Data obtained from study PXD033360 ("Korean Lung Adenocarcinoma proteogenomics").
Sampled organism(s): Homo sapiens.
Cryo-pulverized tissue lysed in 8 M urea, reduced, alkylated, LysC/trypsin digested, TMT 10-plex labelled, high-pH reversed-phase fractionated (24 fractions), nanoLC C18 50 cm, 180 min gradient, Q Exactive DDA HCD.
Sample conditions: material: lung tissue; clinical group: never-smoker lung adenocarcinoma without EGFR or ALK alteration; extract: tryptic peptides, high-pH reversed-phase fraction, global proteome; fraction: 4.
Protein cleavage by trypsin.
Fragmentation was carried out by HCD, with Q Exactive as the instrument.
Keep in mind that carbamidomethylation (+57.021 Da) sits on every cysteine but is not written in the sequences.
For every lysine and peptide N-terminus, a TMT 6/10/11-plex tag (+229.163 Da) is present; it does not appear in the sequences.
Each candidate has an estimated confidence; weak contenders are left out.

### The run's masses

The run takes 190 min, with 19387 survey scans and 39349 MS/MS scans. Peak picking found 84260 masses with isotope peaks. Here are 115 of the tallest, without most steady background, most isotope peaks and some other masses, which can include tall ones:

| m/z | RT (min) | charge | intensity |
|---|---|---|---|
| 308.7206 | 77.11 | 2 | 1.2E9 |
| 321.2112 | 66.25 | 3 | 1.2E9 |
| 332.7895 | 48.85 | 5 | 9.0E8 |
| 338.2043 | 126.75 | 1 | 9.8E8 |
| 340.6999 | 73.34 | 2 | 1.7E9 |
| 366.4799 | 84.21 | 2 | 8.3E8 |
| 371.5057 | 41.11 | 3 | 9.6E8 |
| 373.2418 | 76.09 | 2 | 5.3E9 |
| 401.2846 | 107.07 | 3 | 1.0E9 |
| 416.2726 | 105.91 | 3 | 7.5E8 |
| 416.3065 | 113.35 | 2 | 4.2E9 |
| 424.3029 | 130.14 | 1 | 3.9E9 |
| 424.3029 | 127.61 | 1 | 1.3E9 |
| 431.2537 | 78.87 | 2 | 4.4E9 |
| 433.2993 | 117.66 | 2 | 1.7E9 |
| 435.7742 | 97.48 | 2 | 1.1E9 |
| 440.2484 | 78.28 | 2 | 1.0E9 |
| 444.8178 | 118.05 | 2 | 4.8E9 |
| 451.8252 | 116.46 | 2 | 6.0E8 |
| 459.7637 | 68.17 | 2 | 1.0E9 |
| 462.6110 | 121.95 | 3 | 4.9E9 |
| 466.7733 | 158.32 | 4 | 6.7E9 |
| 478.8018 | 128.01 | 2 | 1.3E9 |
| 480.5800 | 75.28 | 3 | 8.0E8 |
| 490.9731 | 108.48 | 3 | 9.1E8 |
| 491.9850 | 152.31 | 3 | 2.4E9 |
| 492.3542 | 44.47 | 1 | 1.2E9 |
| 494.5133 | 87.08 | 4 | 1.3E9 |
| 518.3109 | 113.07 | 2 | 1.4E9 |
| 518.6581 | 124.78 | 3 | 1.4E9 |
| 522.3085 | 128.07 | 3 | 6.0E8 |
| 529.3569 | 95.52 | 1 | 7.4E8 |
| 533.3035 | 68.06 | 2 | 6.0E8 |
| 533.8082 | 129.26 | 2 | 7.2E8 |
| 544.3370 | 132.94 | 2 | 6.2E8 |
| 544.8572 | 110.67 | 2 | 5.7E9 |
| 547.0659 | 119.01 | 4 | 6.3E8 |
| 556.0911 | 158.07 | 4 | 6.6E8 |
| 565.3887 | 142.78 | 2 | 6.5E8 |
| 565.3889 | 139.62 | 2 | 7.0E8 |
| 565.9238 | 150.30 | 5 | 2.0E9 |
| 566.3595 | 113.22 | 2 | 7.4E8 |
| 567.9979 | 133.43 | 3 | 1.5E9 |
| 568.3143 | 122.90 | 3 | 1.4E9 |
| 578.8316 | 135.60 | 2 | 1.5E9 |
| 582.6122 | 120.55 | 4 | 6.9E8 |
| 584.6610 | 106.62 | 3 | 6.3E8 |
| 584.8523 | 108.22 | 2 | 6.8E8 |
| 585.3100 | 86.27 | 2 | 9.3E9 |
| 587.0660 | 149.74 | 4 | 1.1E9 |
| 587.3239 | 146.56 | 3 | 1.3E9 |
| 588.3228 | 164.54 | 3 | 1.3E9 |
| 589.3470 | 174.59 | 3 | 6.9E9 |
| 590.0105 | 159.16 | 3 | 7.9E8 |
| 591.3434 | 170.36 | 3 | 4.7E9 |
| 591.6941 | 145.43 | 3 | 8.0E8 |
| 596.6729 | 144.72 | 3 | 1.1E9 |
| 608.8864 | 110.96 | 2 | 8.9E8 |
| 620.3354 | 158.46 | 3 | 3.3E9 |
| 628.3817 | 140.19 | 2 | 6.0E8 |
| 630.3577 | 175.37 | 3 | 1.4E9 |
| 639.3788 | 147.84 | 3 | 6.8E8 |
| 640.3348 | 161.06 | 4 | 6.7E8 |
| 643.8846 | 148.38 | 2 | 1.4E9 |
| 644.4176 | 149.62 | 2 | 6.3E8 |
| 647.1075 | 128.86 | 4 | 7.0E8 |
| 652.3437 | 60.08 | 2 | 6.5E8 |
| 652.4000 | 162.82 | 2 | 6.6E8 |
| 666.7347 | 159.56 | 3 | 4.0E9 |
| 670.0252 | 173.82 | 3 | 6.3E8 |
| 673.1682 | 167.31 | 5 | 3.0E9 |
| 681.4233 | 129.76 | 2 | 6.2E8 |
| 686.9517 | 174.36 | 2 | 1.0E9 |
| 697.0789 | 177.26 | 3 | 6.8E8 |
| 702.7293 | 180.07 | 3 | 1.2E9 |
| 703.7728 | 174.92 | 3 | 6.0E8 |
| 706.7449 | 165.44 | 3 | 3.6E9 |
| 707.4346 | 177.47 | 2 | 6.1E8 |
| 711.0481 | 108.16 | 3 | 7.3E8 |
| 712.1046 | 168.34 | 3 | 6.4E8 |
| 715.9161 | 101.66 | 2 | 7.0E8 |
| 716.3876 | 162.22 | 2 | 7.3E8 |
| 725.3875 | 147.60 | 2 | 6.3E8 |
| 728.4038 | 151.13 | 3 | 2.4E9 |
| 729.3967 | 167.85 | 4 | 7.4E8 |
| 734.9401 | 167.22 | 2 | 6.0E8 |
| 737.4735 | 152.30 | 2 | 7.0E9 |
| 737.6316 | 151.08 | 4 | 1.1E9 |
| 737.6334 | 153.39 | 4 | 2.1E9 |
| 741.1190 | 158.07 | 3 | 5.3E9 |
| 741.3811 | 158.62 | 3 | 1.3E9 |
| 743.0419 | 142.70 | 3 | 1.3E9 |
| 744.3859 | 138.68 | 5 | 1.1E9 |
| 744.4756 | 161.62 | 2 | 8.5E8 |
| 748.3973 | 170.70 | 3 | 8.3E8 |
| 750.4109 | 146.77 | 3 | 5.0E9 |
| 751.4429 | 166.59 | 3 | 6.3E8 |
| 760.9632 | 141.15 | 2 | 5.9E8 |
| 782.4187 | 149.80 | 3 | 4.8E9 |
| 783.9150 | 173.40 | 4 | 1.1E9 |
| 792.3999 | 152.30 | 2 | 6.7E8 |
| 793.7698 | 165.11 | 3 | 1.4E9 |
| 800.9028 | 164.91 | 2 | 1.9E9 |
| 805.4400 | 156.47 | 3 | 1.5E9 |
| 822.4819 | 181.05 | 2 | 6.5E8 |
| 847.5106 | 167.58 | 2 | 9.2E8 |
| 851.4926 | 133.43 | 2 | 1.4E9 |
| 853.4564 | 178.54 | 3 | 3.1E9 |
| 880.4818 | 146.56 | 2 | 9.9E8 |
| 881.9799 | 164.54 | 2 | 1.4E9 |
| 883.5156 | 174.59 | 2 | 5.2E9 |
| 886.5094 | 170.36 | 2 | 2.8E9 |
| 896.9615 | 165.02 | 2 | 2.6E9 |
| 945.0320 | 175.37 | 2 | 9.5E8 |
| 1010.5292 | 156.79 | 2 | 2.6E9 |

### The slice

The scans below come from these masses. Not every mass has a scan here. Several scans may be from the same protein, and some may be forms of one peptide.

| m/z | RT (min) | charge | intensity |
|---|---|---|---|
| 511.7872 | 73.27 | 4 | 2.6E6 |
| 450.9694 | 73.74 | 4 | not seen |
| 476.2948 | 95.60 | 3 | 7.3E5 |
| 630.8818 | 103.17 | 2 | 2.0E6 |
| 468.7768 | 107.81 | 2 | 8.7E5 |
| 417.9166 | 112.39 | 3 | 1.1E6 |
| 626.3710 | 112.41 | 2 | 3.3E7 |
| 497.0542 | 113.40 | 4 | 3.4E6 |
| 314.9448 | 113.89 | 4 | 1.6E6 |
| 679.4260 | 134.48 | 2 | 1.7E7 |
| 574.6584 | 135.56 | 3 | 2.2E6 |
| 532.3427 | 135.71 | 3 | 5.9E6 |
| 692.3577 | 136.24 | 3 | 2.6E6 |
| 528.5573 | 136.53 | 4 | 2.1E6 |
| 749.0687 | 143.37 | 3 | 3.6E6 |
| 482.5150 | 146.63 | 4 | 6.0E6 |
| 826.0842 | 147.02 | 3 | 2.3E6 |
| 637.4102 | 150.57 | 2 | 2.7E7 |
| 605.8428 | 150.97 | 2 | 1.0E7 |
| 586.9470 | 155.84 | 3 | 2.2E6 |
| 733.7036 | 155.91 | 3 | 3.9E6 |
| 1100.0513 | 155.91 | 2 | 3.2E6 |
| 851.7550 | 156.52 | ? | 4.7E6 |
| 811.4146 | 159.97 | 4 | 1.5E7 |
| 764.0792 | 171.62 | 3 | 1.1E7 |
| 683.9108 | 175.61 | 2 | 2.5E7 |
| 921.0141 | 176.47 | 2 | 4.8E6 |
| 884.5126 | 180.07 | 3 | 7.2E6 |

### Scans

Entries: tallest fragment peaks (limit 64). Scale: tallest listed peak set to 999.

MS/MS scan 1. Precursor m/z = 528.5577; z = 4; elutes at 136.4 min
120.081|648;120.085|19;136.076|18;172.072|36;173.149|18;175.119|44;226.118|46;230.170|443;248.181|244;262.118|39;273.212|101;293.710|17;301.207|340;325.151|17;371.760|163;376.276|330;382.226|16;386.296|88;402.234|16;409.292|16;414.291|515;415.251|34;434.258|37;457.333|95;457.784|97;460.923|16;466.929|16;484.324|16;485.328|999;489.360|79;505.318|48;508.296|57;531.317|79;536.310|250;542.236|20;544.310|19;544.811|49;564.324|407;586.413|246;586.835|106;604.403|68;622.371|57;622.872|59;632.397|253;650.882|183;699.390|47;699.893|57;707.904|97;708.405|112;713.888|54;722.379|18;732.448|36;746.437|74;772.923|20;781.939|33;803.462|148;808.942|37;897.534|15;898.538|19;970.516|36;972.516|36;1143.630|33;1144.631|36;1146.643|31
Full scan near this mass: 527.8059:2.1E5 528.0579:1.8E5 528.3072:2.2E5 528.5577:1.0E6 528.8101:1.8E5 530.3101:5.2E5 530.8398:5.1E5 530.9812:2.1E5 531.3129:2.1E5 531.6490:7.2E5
Best match: ALAFNGVM[Oxidation]FGDRPLK as its M+1 isotope
Confidence: very likely, 90%
Annotated peaks: Imm-F (120.081) | NG internal (172.072) | cleaved tag (230.170) | FN internal (262.118) | a1 (273.212) | y3²⁺ (293.710) | b1 (301.207) | y4²⁺ (371.760) | y1 (376.276) | a2 (386.296) | b2 (414.291) | a3 (457.333) | y6²⁺ (457.784) | b3 (485.328) | y2 (489.360) | y7²⁺ (531.317) | y3 (586.413) | a4 (604.403) | b4 (632.397) | b5 (746.437) | b6 (803.462) | y6-NH3 (897.534) | y6-NH3 iso1 (898.538)

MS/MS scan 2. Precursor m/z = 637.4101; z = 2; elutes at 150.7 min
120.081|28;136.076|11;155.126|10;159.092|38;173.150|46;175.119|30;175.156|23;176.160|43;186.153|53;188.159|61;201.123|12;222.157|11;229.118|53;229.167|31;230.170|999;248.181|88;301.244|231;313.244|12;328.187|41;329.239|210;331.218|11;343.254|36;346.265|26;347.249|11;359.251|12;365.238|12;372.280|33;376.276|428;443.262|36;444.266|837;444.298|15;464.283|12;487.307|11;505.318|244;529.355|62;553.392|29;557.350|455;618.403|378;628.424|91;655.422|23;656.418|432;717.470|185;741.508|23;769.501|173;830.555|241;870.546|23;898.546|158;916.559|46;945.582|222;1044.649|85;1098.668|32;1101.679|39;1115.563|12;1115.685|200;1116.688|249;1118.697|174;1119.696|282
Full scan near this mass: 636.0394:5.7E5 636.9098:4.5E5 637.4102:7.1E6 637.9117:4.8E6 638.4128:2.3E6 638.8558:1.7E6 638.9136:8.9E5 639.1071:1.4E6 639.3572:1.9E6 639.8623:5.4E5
Best match: VDLVLEK
Confidence: near certain, 99%
Annotated peaks: DL-CO internal (201.123) | DL internal (229.118) | cleaved tag (230.170) | a1 (301.244) | DLV internal (328.187) | b1 (329.239) | y1-NH3 (359.251) | y1 (376.276) | b2 (444.266) | y2-H2O (487.307) | y2 (505.318) | a3 (529.355) | b3 (557.350) | y3 (618.403) | a4 (628.424) | b4 (656.418) | y4 (717.470) | a5 (741.508) | b5 (769.501) | y5 (830.555) | a6 (870.546) | b6 (898.546) | y6 (945.582)

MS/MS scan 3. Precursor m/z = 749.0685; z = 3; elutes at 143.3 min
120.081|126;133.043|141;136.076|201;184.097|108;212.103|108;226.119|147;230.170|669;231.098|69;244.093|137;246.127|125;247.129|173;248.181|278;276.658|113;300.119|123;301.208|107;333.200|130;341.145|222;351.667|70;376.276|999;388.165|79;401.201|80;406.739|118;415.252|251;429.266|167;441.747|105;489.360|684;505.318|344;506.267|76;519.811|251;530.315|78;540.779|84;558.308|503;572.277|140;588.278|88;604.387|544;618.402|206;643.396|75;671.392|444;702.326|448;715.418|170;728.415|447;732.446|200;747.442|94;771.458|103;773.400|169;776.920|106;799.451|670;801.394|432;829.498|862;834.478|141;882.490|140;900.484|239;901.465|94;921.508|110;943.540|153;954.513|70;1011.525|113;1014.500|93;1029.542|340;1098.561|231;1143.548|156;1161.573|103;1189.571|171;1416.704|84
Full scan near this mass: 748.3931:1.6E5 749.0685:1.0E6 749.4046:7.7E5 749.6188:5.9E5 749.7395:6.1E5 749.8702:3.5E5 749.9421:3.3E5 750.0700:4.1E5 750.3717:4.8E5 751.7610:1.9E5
Best match: AQELGATECLNPQDLK
Confidence: near certain, 99%
Annotated peaks: Imm-C(cam) (133.043) | NP internal (212.103) | PQ internal (226.119) | cleaved tag (230.170) | TE internal (231.098) | QD internal (244.093) | b1 (301.208) | PQD internal (341.145) | y1 (376.276) | CLN internal (388.165) | y5-NH3²⁺ (406.739) | y5²⁺ (415.252) | b2 (429.266) | y2 (489.360) | y7-H2O²⁺ (519.811) | a3 (530.315) | b3 (558.308) | y3 (604.387) | a4 (643.396) | b4 (671.392) | y4-NH3 (715.418) | b5 (728.415) | y4 (732.446) | a6 (771.458) | b6 (799.451) | y5 (829.498) | b7-H2O (882.490) | y6 (943.540) | b8-H2O (1011.525) | b8 (1029.542) | a9 (1161.573) | b9 (1189.571) | b11 (1416.704)

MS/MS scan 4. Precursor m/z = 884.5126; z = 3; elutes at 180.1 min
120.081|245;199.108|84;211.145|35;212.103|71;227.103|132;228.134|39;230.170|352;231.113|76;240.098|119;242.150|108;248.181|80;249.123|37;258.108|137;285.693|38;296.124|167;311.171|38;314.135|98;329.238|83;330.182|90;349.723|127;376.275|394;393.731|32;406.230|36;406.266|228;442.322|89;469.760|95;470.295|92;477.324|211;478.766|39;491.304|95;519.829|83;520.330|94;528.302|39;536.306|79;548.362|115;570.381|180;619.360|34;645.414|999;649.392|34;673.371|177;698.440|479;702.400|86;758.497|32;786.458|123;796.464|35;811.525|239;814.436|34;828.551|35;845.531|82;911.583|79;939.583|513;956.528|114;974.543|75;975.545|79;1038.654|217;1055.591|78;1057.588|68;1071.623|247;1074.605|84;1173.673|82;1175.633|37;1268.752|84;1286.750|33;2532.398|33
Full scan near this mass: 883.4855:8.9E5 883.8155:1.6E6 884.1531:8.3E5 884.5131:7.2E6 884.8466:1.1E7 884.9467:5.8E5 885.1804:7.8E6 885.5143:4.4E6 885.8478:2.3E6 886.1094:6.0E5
Best match: VLQQLQVFTFFPESLPATK
Confidence: near certain, 99%
Annotated peaks: Imm-F (120.081) | PE-CO internal (199.108) | LP internal (211.145) | PE internal (227.103) | QV internal (228.134) | cleaved tag (230.170) | FT-H2O internal (231.113) | LQ internal (242.150) | FT internal (249.123) | PES-H2O internal (296.124) | PES internal (314.135) | b1 (329.238) | y1 (376.275) | b2 (442.322) | y2 (477.324) | y3 (548.362) | b3 (570.381) | y4 (645.414) | b4 (698.440) | y5 (758.497) | b5 (811.525) | y6 (845.531) | a6 (911.583) | b6 (939.583) | b7 (1038.654) | y8 (1071.623) | b9-H2O (1268.752)

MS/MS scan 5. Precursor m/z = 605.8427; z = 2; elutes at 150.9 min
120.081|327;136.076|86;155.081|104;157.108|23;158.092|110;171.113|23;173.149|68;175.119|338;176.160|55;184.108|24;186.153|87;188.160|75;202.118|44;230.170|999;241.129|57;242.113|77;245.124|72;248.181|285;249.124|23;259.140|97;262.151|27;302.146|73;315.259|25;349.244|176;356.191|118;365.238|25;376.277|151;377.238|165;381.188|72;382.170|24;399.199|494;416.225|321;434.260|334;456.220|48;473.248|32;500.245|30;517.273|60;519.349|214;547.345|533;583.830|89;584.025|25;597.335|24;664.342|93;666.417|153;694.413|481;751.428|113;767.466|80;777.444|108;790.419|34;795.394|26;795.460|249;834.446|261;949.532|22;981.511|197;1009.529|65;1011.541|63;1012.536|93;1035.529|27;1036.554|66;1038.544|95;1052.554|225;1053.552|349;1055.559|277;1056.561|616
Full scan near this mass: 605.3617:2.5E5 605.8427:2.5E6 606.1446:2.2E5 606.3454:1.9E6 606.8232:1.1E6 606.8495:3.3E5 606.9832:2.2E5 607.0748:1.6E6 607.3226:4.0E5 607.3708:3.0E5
Best match: FGLFTPGSR
Confidence: near certain, 99%
Annotated peaks: Imm-F (120.081) | PG internal (155.081) | y1-H2O (157.108) | y1-NH3 (158.092) | GL internal (171.113) | y1 (175.119) | cleaved tag (230.170) | PGS internal (242.113) | y2-NH3 (245.124) | FT internal (249.124) | y5²⁺ (259.140) | y2 (262.151) | y3-NH3 (302.146) | a1 (349.244) | b1 (377.238) | y4-NH3 (399.199) | y4 (416.225) | b2 (434.260) | y5-NH3 (500.245) | y5 (517.273) | a3 (519.349) | b3 (547.345) | precursor-NH3²⁺ (597.335) | y6 (664.342) | a4 (666.417) | b4 (694.413) | a5 (767.466) | b5-H2O (777.444) | b5 (795.460) | y8 (834.446) | b7 (949.532)

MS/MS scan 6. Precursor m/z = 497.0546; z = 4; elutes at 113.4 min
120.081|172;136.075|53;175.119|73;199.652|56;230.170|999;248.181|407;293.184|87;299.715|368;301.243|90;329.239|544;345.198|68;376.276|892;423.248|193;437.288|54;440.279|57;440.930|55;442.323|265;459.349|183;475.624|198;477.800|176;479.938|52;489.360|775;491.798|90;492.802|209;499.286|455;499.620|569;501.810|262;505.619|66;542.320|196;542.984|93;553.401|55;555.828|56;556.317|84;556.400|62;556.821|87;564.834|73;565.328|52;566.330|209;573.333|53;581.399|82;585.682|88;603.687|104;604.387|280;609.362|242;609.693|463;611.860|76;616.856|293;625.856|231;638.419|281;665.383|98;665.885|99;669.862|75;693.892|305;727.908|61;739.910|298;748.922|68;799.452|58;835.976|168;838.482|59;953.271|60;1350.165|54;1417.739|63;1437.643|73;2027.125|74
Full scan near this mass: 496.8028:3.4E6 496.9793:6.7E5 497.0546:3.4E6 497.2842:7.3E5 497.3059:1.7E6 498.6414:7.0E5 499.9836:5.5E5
Best match: VLRGPTEERLDIK as its M+1 isotope
Confidence: near certain, 99%
Annotated peaks: cleaved tag (230.170) | b3²⁺ (299.715) | a1 (301.243) | b1 (329.239) | y1 (376.276) | b9³⁺ (423.248) | y5²⁺ (437.288) | b2 (442.323) | y2 (489.360) | b7²⁺ (491.798) | y6-H2O²⁺ (492.802) | b11³⁺ (499.286) | b11³⁺ iso1 (499.620) | y6²⁺ (501.810) | b8²⁺ (556.317) | b8²⁺ iso1 (556.821) | y7²⁺ (566.330) | b3-NH3 (581.399) | y3 (604.387) | y8²⁺ (616.856) | b9-NH3²⁺ (625.856) | b4-NH3 (638.419) | y9²⁺ (665.383) | y9²⁺ iso1 (665.885) | y10²⁺ (693.892) | b11-NH3²⁺ (739.910)

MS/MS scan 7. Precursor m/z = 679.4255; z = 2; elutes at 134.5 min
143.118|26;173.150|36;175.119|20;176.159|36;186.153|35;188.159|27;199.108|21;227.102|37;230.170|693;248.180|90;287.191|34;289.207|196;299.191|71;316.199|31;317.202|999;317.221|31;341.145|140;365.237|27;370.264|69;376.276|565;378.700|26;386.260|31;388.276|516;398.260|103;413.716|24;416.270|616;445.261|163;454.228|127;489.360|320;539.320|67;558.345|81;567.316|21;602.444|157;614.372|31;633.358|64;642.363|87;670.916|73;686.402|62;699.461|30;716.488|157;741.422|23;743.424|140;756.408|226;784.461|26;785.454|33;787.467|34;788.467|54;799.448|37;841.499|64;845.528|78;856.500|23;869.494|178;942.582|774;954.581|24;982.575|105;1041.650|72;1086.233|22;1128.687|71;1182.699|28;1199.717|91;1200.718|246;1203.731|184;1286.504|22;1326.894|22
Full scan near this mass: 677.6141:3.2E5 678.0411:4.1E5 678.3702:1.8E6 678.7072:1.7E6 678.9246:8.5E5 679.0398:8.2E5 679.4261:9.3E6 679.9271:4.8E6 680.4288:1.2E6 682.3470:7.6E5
Best match: SVPENLLK
Confidence: near certain, 99%
Annotated peaks: PE-CO internal (199.108) | PE internal (227.102) | cleaved tag (230.170) | a1 (289.207) | b1 (317.202) | PEN internal (341.145) | y1 (376.276) | a2 (388.276) | b2-H2O (398.260) | b2 (416.270) | PENL internal (454.228) | y2 (489.360) | PENLL internal (567.316) | y3 (602.444) | a4 (614.372) | b4 (642.363) | precursor-NH3²⁺ (670.916) | y4-NH3 (699.461) | y4 (716.488) | b5 (756.408) | a6 (841.499) | y5 (845.528) | b6 (869.494) | y6 (942.582) | a7 (954.581) | b7 (982.575) | y7 (1041.650)

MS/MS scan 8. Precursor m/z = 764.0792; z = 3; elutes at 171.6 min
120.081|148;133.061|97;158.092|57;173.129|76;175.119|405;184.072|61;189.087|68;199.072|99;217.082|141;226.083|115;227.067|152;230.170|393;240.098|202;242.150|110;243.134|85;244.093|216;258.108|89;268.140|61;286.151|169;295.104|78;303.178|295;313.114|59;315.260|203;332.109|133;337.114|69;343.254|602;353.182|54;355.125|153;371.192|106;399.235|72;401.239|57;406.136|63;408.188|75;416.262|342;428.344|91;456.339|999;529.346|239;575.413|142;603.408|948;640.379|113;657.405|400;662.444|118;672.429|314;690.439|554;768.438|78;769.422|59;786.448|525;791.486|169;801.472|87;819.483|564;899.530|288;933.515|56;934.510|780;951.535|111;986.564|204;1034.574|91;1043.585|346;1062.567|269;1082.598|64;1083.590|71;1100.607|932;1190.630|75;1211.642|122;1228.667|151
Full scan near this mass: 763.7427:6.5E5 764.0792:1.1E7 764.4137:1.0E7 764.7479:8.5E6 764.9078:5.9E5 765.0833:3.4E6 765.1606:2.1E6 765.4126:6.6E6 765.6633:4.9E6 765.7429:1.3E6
Best match: LLFSEDQQGGSLEQLLQR
Confidence: near certain, 99%
Annotated peaks: Imm-F (120.081) | y1-NH3 (158.092) | y1 (175.119) | SE-CO internal (189.087) | SE-H2O internal (199.072) | SE internal (217.082) | cleaved tag (230.170) | EQ-H2O internal (240.098) | QL internal (242.150) | LE internal (243.134) | DQ internal (244.093) | EQ internal (258.108) | y2-NH3 (286.151) | y2 (303.178) | a1 (315.260) | SED internal (332.109) | b1 (343.254) | LEQ-H2O internal (353.182) | LEQ internal (371.192) | y3-NH3 (399.235) | y3 (416.262) | a2 (428.344) | b2 (456.339) | y4 (529.346) | a3 (575.413) | b3 (603.408) | y5-NH3 (640.379) | y5 (657.405) | a4 (662.444) | b4-H2O (672.429) | b4 (690.439) | y6-H2O (768.438) | y6-NH3 (769.422) | y6 (786.448) | a5 (791.486) | b5-H2O (801.472) | b5 (819.483) | y7 (899.530) | b6 (934.510) | y8 (986.564) | a7 (1034.574) | y9 (1043.585) | b7 (1062.567) | y10-H2O (1082.598) | y10-NH3 (1083.590) | y10 (1100.607) | b8 (1190.630) | y11-NH3 (1211.642) | y11 (1228.667)

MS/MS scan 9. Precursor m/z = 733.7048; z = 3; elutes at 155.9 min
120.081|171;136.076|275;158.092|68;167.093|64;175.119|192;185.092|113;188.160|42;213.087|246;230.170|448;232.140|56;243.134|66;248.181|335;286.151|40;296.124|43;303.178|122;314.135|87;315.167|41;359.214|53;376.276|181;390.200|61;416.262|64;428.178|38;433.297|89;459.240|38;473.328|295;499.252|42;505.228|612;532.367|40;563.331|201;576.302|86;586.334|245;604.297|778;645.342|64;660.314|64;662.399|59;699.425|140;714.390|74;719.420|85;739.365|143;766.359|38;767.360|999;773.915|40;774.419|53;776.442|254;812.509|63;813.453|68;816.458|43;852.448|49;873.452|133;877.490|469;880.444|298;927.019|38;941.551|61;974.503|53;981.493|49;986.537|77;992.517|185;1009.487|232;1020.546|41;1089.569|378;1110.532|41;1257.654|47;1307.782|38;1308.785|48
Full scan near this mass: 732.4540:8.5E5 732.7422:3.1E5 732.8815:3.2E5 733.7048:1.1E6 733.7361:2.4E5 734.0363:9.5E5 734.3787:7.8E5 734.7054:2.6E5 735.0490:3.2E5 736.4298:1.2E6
Best match: CDVYIETPDTGGVFIAGR
Confidence: near certain, 99%
Annotated peaks: Imm-F (120.081) | Imm-Y (136.076) | y1-NH3 (158.092) | y1 (175.119) | PD-CO internal (185.092) | PD internal (213.087) | cleaved tag (230.170) | y2 (232.140) | IE internal (243.134) | y3-NH3 (286.151) | TPD-H2O internal (296.124) | y3 (303.178) | TPD internal (314.135) | TGGV internal (315.167) | b1 (390.200) | y4 (416.262) | PDTGG internal (428.178) | b2 (505.228) | y5 (563.331) | a3 (576.302) | b3 (604.297) | y6 (662.399) | y7 (719.420) | a4 (739.365) | b4 (767.360) | y8 (776.442) | a5 (852.448) | y9 (877.490) | b5 (880.444) | y10-H2O (974.503) | a6 (981.493) | y10 (992.517) | b6 (1009.487) | y11 (1089.569) | b7 (1110.532)

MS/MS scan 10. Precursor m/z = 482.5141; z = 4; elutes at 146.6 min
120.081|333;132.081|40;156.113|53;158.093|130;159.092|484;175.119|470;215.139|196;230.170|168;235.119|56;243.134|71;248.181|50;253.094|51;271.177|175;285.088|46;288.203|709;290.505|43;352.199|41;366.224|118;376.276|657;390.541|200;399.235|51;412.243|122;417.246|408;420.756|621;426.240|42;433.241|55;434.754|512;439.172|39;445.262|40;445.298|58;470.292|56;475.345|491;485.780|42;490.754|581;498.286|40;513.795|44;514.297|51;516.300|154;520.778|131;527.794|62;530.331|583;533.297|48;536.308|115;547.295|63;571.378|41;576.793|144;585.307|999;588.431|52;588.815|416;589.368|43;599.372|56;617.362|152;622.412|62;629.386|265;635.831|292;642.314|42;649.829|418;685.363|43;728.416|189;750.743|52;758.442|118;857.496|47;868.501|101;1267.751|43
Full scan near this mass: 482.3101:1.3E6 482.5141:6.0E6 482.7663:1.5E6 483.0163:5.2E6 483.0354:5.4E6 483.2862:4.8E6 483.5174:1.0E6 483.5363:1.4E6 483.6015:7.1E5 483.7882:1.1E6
Best match: TRFPHWDEVLELR
Confidence: near certain, 99%
Annotated peaks: Imm-F (120.081) | y1-NH3 (158.093) | Imm-W (159.092) | y1 (175.119) | LE-CO internal (215.139) | cleaved tag (230.170) | PH internal (235.119) | LE internal (243.134) | y2-NH3 (271.177) | y2 (288.203) | b6³⁺ (352.199) | b4²⁺ (366.224) | b7³⁺ (390.541) | y3-H2O (399.235) | y3 (417.246) | b5-NH3²⁺ (426.240) | b5²⁺ (434.754) | HWD internal (439.172) | b2-NH3 (470.292) | b6²⁺ (527.794) | y4 (530.331) | b7-NH3²⁺ (576.793) | b7²⁺ (585.307) | b3-NH3 (617.362) | b8²⁺ (649.829) | y6 (758.442) | b5 (868.501)

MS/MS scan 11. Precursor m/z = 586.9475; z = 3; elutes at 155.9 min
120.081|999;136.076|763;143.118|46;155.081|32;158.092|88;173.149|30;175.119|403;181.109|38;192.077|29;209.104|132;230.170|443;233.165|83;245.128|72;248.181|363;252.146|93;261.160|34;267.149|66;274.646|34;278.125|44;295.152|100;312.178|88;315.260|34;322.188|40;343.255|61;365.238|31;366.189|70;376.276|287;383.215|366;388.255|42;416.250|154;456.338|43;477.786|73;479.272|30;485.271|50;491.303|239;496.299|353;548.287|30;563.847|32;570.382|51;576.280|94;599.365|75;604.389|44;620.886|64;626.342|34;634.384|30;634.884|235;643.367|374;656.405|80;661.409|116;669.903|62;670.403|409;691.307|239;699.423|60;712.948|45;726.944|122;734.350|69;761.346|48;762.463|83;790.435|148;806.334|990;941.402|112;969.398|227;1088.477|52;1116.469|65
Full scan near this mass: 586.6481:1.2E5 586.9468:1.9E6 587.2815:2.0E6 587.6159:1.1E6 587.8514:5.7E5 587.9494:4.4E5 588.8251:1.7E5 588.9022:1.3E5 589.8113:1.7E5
Best match: WCDDYFFIAHR
Confidence: near certain, 99%
Annotated peaks: Imm-F (120.081) | Imm-Y (136.076) | y1-NH3 (158.092) | y1 (175.119) | AH-CO internal (181.109) | AH internal (209.104) | cleaved tag (230.170) | FI-CO internal (233.165) | FI internal (261.160) | y2-NH3 (295.152) | y2 (312.178) | y5²⁺ (322.188) | y3-NH3 (366.189) | y3 (383.215) | a1 (388.255) | b1 (416.250) | y4-NH3 (479.272) | y4 (496.299) | a2 (548.287) | b2 (576.280) | y5-NH3 (626.342) | y5 (643.367) | b3 (691.307) | y6 (790.435) | b4 (806.334) | a5 (941.402) | b5 (969.398) | a6 (1088.477) | b6 (1116.469)

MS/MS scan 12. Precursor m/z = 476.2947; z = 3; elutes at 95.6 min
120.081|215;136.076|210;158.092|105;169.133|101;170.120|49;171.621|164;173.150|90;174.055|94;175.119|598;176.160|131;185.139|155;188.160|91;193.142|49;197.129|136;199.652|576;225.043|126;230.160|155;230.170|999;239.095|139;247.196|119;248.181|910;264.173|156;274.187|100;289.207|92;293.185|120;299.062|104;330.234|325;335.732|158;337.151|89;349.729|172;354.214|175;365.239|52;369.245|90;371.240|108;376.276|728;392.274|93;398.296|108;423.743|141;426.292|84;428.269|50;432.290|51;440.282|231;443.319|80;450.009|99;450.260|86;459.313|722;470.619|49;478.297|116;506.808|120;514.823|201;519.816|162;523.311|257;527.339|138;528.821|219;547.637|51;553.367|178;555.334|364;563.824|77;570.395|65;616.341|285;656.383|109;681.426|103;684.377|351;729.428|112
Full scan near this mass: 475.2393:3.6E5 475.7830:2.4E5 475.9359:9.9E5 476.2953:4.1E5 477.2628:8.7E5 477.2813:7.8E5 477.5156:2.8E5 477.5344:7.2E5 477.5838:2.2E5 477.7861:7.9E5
Best match: RALQLSGTPVR
Confidence: near certain, 99%
Annotated peaks: y1-NH3 (158.092) | y1 (175.119) | cleaved tag (230.170) | y2 (274.187) | b4²⁺ (349.729) | y3-NH3 (354.214) | y3 (371.240) | b2-NH3 (440.282) | precursor-NH3³⁺ (470.619) | b7²⁺ (478.297) | b8-H2O²⁺ (519.816) | b8²⁺ (528.821) | b3-NH3 (553.367) | b3 (570.395) | y6 (616.341) | b4-NH3 (681.426) | y7 (729.428)

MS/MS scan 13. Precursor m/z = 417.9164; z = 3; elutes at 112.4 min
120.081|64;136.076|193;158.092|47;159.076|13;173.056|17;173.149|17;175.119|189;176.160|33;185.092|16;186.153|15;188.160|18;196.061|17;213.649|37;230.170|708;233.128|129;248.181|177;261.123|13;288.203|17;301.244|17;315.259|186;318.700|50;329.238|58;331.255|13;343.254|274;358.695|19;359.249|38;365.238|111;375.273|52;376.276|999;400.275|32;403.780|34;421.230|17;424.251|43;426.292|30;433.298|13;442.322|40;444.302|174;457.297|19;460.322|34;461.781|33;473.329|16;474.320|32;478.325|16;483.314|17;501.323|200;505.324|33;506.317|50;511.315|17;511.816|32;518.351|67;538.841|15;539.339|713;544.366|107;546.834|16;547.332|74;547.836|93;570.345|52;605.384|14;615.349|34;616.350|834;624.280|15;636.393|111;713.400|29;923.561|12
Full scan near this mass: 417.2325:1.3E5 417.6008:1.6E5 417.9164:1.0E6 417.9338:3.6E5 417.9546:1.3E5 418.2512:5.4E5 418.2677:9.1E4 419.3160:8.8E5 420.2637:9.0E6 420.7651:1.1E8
Best match: ITGDPYK
Confidence: near certain, 99%
Annotated peaks: Imm-Y (136.076) | TG internal (159.076) | GD internal (173.056) | cleaved tag (230.170) | PY-CO internal (233.128) | PY internal (261.123) | a1 (315.259) | y3²⁺ (318.700) | b1 (343.254) | y1-NH3 (359.249) | y1 (376.276) | b2-H2O (426.292) | b2 (444.302) | a3 (473.329) | b3-H2O (483.314) | b3 (501.323) | y2 (539.339) | b4 (616.350) | y3 (636.393) | b5 (713.400)

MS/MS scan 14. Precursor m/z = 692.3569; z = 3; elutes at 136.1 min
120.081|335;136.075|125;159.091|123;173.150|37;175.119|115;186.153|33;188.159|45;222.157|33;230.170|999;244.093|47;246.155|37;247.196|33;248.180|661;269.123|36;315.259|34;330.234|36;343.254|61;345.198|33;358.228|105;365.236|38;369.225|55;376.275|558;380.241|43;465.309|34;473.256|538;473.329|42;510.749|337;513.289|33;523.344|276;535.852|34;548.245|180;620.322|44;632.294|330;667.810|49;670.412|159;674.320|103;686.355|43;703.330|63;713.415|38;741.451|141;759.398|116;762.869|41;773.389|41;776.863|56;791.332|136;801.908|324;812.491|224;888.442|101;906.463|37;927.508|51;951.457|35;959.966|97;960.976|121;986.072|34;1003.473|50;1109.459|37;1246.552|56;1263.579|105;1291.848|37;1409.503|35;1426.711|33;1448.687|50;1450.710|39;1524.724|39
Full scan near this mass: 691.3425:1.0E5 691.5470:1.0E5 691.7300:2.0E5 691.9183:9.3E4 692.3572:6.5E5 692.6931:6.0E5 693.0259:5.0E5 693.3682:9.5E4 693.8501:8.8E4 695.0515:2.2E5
Best match: QDFREDQDAAFFK
Confidence: near certain, 99%
Annotated peaks: Imm-F (120.081) | cleaved tag (230.170) | DQ internal (244.093) | a1 (330.234) | b1 (358.228) | y1 (376.275) | b2 (473.256) | b6²⁺ (510.749) | y2 (523.344) | DFRE internal (548.245) | b3 (620.322) | b8²⁺ (632.294) | b9²⁺ (667.810) | y3 (670.412) | precursor-H2O³⁺ (686.355) | b10²⁺ (703.330) | y4 (741.451) | b4-NH3 (759.398) | b11²⁺ (776.863) | y11²⁺ (801.908) | y5 (812.491) | b5-NH3 (888.442) | y6 (927.508) | b6-NH3 (1003.473) | b8-NH3 (1246.552) | b8 (1263.579)

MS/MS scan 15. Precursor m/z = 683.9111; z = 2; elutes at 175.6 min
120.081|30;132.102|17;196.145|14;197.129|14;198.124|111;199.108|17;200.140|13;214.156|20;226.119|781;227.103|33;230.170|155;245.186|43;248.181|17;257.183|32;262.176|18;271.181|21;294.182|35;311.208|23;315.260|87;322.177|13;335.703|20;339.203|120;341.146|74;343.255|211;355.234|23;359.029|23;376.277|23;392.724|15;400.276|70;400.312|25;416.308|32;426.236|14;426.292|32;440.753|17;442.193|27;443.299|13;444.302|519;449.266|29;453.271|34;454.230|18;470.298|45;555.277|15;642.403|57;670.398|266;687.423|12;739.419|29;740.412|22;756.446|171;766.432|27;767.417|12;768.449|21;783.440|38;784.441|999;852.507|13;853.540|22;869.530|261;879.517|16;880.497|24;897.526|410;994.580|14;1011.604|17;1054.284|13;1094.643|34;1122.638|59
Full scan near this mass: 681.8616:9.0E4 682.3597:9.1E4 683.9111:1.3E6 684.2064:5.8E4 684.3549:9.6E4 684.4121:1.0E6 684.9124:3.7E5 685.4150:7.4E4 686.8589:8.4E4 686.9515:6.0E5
Best match: ITPENLPQIL
Confidence: near certain, 99%
Annotated peaks: y1 (132.102) | PQ-CO internal (198.124) | TP internal (199.108) | PQ internal (226.119) | PE internal (227.103) | cleaved tag (230.170) | y2 (245.186) | a1 (315.260) | LPQ internal (339.203) | PEN internal (341.146) | b1 (343.255) | y3-H2O (355.234) | a2 (416.308) | b2-H2O (426.292) | TPEN internal (442.193) | b2 (444.302) | y4-NH3 (453.271) | PENL internal (454.230) | y4 (470.298) | a4 (642.403) | b4 (670.398) | a5 (756.446) | b5-H2O (766.432) | b5-NH3 (767.417) | b5 (784.441) | a6 (869.530) | b6-H2O (879.517) | b6-NH3 (880.497) | b6 (897.526) | b7 (994.580) | a8 (1094.643) | b8 (1122.638)

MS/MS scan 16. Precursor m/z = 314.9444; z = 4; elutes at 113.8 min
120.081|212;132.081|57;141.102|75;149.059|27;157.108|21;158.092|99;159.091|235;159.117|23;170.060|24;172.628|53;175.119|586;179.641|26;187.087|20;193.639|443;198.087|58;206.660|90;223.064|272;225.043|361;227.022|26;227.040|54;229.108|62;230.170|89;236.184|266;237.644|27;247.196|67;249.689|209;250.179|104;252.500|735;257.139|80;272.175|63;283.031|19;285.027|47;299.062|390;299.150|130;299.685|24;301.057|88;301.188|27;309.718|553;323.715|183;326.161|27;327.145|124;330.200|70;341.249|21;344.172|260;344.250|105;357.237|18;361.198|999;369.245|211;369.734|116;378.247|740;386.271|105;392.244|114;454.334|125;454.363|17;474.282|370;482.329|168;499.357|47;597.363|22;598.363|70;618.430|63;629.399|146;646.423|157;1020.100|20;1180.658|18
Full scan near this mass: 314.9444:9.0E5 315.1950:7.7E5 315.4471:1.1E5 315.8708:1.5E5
Best match: RIFHLWR
Confidence: near certain, 99%
Annotated peaks: Imm-F (120.081) | y1-H2O (157.108) | y1-NH3 (158.092) | Imm-W (159.091) | y1 (175.119) | b1²⁺ (193.639) | cleaved tag (230.170) | y3²⁺ (237.644) | b2²⁺ (250.179) | b3²⁺ (323.715) | y2-NH3 (344.172) | y2 (361.198) | b1 (386.271) | b4²⁺ (392.244) | y3 (474.282) | b2-NH3 (482.329) | b2 (499.357) | a3 (618.430) | b3-NH3 (629.399) | b3 (646.423)

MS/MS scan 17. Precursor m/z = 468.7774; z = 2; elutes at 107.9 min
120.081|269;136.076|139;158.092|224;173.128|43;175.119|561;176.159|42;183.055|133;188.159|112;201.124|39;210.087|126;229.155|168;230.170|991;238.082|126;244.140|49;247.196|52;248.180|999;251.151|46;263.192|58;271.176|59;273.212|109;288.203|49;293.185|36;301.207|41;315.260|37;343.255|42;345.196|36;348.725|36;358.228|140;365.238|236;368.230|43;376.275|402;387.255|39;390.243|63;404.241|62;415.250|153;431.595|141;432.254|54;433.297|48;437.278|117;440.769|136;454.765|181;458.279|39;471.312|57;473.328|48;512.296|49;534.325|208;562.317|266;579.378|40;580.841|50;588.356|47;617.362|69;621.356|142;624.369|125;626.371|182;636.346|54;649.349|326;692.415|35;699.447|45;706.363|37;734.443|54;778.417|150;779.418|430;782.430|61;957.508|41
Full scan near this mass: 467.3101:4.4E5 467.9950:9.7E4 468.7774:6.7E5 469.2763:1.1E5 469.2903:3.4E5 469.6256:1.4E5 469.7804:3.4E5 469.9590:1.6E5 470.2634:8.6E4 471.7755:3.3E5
Best match: AGGFSIR
Confidence: very likely, 85%
Also possible: none of these, long shot, 15%
Annotated peaks: Imm-F (120.081) | y1-NH3 (158.092) | y1 (175.119) | cleaved tag (230.170) | y2-NH3 (271.176) | a1 (273.212) | y2 (288.203) | b1 (301.207) | b2 (358.228) | a3 (387.255) | b3 (415.250) | a4 (534.325) | b4 (562.317) | a5 (621.356) | y6 (636.346) | b5 (649.349)

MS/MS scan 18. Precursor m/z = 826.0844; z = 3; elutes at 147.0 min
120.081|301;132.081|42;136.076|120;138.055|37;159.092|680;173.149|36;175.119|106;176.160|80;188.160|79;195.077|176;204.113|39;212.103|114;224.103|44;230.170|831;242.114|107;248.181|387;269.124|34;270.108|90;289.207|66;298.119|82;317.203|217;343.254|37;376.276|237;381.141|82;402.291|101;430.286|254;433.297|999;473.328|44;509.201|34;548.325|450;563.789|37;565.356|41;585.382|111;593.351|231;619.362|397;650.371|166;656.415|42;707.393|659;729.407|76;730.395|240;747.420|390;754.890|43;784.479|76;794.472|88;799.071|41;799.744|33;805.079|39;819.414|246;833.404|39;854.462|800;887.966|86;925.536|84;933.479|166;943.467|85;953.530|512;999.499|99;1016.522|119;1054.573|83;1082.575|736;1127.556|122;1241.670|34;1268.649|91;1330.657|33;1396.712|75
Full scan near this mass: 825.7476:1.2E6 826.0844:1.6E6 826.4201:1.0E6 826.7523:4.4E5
Best match: SLYGGFVEWQM[Oxidation]GEQADGK
Confidence: very likely, 90%
Annotated peaks: Imm-F (120.081) | Imm-Y (136.076) | Imm-W (159.092) | cleaved tag (230.170) | a1 (289.207) | b1 (317.203) | y1 (376.276) | a2 (402.291) | b2 (430.286) | y2 (433.297) | y3 (548.325) | a3 (565.356) | b3 (593.351) | y4 (619.362) | b4 (650.371) | b5 (707.393) | y5-H2O (729.407) | y5-NH3 (730.395) | y5 (747.420) | b6 (854.462) | a7 (925.536) | y7 (933.479) | b7 (953.530) | y8-CH4SO (1016.522) | a8 (1054.573) | b8 (1082.575) | b9 (1268.649) | y10-CH4SO (1330.657) | b10 (1396.712)

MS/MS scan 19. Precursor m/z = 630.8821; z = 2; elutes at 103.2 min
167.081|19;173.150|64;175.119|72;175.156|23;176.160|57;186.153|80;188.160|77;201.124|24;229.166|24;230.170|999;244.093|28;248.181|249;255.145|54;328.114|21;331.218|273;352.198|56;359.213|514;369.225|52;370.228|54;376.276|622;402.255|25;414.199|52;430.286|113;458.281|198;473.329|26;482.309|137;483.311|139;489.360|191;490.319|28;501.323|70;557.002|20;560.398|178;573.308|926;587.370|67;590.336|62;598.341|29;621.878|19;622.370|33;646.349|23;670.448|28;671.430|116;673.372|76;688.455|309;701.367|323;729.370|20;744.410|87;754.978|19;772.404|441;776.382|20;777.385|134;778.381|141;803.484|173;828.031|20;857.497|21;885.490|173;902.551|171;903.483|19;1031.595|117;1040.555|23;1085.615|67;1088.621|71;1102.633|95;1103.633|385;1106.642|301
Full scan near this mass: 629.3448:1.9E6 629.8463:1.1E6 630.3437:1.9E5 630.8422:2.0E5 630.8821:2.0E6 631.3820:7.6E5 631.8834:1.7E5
Best match: EVDQAIK
Confidence: near certain, 99%
Annotated peaks: cleaved tag (230.170) | DQ internal (244.093) | a1 (331.218) | b1 (359.213) | y1 (376.276) | VDQA internal (414.199) | a2 (430.286) | b2 (458.281) | y2 (489.360) | y3 (560.398) | b3 (573.308) | precursor-H2O²⁺ (621.878) | precursor-NH3²⁺ (622.370) | y4-H2O (670.448) | y4-NH3 (671.430) | a4 (673.372) | y4 (688.455) | b4 (701.367) | a5 (744.410) | b5 (772.404) | y5 (803.484) | a6 (857.497) | b6 (885.490) | y6 (902.551)
Likely co-fragmented peptide: TAVCDIPPR, 2+, precursor 629.35. Ions: y1 (175.119) | y3 (369.225) | b2 (402.255) | y4 (482.309) | b3 (501.323) | b5 (776.382)

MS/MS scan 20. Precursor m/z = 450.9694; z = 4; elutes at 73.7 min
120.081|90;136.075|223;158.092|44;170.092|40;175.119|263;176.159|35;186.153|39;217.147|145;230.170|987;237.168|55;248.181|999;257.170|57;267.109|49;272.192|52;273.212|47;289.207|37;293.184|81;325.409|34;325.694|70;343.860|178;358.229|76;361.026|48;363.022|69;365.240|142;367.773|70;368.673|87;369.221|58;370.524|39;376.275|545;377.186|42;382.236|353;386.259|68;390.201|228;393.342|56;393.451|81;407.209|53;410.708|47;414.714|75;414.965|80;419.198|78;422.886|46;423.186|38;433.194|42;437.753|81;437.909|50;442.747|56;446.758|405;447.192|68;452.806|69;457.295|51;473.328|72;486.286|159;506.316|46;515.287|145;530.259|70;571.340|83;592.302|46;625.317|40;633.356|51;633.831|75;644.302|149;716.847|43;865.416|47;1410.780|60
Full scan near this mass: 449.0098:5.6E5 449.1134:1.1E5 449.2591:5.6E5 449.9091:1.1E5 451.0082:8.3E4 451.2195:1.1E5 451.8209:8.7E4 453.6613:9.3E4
Best match: unidentified

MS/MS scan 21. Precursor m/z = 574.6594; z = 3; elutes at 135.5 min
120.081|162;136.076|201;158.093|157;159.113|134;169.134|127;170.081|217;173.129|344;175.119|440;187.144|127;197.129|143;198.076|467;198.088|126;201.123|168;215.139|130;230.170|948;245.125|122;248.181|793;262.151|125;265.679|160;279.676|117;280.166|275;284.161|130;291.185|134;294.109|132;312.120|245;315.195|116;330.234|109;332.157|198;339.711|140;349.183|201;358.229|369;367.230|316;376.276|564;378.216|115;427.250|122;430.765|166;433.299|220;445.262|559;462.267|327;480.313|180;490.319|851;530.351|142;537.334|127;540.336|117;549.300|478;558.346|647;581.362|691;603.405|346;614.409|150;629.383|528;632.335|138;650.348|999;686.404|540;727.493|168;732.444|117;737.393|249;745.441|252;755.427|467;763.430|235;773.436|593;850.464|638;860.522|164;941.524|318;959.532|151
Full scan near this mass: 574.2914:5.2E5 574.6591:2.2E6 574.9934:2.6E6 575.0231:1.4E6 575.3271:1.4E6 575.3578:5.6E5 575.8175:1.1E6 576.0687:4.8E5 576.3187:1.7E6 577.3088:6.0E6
Best match: QSIAGSVSITSLSSR
Confidence: near certain, 99%
Annotated peaks: y1-NH3 (158.093) | SI-CO internal (173.129) | y1 (175.119) | IT-CO internal (187.144) | IT-H2O internal (197.129) | SI internal (201.123) | IT internal (215.139) | cleaved tag (230.170) | y2-NH3 (245.125) | y2 (262.151) | a1 (330.234) | y3-NH3 (332.157) | y3 (349.183) | b1 (358.229) | b2-H2O (427.250) | b2 (445.262) | y4 (462.267) | a3 (530.351) | b3-H2O (540.336) | y5 (549.300) | b3 (558.346) | b4 (629.383) | y6-H2O (632.335) | y6 (650.348) | b5 (686.404) | a6 (745.441) | b6-H2O (755.427) | y7 (763.430) | b6 (773.436) | y8 (850.464) | b8-H2O (941.524) | b8 (959.532)
Likely co-fragmented peptide: HLTPVTLELGGK, 3+, precursor 575.02. Ions: y1 (376.276) | y2 (433.299) | b2 (480.313) | y3 (490.319) | b3 (581.362) | y4 (603.405) | y5 (732.444)

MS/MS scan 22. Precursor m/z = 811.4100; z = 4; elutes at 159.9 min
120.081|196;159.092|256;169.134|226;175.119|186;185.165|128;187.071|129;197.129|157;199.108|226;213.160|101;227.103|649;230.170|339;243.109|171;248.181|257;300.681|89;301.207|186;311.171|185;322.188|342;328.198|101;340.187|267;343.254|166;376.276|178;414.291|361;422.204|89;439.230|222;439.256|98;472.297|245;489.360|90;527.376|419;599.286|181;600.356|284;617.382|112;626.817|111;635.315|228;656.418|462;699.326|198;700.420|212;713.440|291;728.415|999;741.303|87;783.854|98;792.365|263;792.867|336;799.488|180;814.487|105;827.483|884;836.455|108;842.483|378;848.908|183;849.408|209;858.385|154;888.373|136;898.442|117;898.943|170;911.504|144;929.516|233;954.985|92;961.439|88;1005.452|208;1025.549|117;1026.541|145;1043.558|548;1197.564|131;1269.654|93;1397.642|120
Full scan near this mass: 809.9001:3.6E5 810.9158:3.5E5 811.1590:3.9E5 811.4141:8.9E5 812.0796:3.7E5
Best match: ALLEGESNPEIVIWAEHVENM[Oxidation]PSEFR as its M+1 isotope
Confidence: very likely, 85%
Also possible: none of these, long shot, 15%
Annotated peaks: Imm-F (120.081) | Imm-W (159.092) | y1 (175.119) | cleaved tag (230.170) | b1 (301.207) | y2 (322.188) | PEI internal (340.187) | b2 (414.291) | PEIV internal (439.256) | b3 (527.376) | y5 (635.315) | b4 (656.418) | b5 (713.440) | a6 (814.487) | b6 (842.483) | b7-H2O (911.504) | b7 (929.516) | y8-CH4SO (961.439) | b8-H2O (1025.549) | b8 (1043.558) | y10-CH4SO (1197.564) | b10 (1269.654) | y12-CH4SO (1397.642)

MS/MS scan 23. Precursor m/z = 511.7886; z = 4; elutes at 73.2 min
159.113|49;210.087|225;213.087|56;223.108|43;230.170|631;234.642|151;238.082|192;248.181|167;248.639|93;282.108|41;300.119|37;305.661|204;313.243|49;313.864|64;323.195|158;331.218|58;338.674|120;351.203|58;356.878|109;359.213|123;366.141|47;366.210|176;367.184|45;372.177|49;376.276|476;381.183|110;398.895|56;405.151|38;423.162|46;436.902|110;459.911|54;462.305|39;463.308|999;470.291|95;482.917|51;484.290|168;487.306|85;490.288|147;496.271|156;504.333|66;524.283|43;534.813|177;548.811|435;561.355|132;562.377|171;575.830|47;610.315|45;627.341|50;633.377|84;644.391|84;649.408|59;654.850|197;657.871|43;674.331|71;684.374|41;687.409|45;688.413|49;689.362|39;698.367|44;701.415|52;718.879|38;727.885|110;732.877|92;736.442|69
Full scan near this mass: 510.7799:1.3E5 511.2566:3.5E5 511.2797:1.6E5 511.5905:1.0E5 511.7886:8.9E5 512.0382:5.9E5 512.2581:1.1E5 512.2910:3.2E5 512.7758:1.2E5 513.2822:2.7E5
Best match: EHNKEPDSSVSK
Confidence: near certain, 99%
Annotated peaks: PD internal (213.087) | cleaved tag (230.170) | b2²⁺ (248.639) | PDS-H2O internal (282.108) | PDS internal (300.119) | b3²⁺ (305.661) | b4³⁺ (323.195) | a1 (331.218) | b1 (359.213) | b5³⁺ (366.210) | y1 (376.276) | b7³⁺ (436.902) | y2 (463.308) | b4²⁺ (484.290) | KE internal (487.306) | b2 (496.271) | b5²⁺ (548.811) | y3 (562.377) | b3 (610.315) | y4 (649.408) | b7²⁺ (654.850) | b8-H2O²⁺ (689.362) | b8²⁺ (698.367) | b9-H2O²⁺ (732.877) | y5 (736.442)

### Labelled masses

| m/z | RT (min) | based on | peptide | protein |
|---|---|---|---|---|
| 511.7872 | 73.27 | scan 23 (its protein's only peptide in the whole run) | EHNKEPDSSVSK | SREK1 (rests on one peptide) |
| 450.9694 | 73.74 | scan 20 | not assigned | - |
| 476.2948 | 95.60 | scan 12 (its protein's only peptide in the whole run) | RALQLSGTPVR | HTRA3 (rests on one peptide) |
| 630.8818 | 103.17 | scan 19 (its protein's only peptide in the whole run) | EVDQAIK | TXNL4B (rests on one peptide) |
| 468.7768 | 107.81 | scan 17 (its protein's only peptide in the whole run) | AGGFSIR | MYORG (rests on one peptide) |
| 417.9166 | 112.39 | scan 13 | ITGDPYK | FUBP1 |
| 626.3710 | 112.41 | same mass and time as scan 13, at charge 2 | ITGDPYK | FUBP1 |
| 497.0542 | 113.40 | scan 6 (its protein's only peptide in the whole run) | VLRGPTEERLDIK as its M+1 isotope | ERBB3 (rests on one peptide) |
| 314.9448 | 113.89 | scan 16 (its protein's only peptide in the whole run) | RIFHLWR | MYO1B (rests on one peptide) |
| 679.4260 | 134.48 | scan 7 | SVPENLLK | AIMP2 |
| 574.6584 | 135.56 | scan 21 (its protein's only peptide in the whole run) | QSIAGSVSITSLSSR | Uncharacterized protein FLJ45252 (Q6ZSR9) (rests on one peptide) |
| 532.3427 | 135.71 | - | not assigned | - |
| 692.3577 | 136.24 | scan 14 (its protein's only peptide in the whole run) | QDFREDQDAAFFK | IRF9 (rests on one peptide) |
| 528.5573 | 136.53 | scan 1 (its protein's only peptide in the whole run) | ALAFNGVM[Oxidation]FGDRPLK as its M+1 isotope | SREK1 (rests on one peptide) |
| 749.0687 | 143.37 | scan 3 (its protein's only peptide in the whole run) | AQELGATECLNPQDLK | ADH6 (rests on one peptide) |
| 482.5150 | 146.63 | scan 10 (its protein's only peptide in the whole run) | TRFPHWDEVLELR | RASAL1 (rests on one peptide) |
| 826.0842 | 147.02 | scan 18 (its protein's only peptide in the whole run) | SLYGGFVEWQM[Oxidation]GEQADGK | MVD (rests on one peptide) |
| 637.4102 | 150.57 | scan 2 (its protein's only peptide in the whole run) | VDLVLEK | GM2A (rests on one peptide) |
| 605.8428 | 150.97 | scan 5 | FGLFTPGSR | CPOX |
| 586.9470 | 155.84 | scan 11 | WCDDYFFIAHR | CPOX |
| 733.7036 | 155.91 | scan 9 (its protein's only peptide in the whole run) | CDVYIETPDTGGVFIAGR | GALC (rests on one peptide) |
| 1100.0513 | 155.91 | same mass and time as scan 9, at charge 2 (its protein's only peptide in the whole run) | CDVYIETPDTGGVFIAGR | GALC (rests on one peptide) |
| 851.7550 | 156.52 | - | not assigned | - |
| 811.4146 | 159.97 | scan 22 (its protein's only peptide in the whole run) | ALLEGESNPEIVIWAEHVENM[Oxidation]PSEFR as its M+1 isotope | SYNM (rests on one peptide) |
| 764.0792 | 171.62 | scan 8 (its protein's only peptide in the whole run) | LLFSEDQQGGSLEQLLQR | SUN1 (rests on one peptide) |
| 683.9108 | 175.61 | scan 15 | ITPENLPQIL | MATR3 |
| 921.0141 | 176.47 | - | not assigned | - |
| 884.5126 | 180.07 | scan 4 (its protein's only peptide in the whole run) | VLQQLQVFTFFPESLPATK | DNMBP (rests on one peptide) |

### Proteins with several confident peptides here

- Scans 1 and 23: 2 peptides of Splicing regulatory glutamine/lysine-rich protein 1 (SREK1, Q8WXA9). These scans cover residues 122-136 and 462-473 of its 508 residues.
- Scans 5 and 11: 2 peptides of Oxygen-dependent coproporphyrinogen-III oxidase, mitochondrial (CPOX, P36551). These scans cover residues 318-328 and 405-413 of its 454 residues.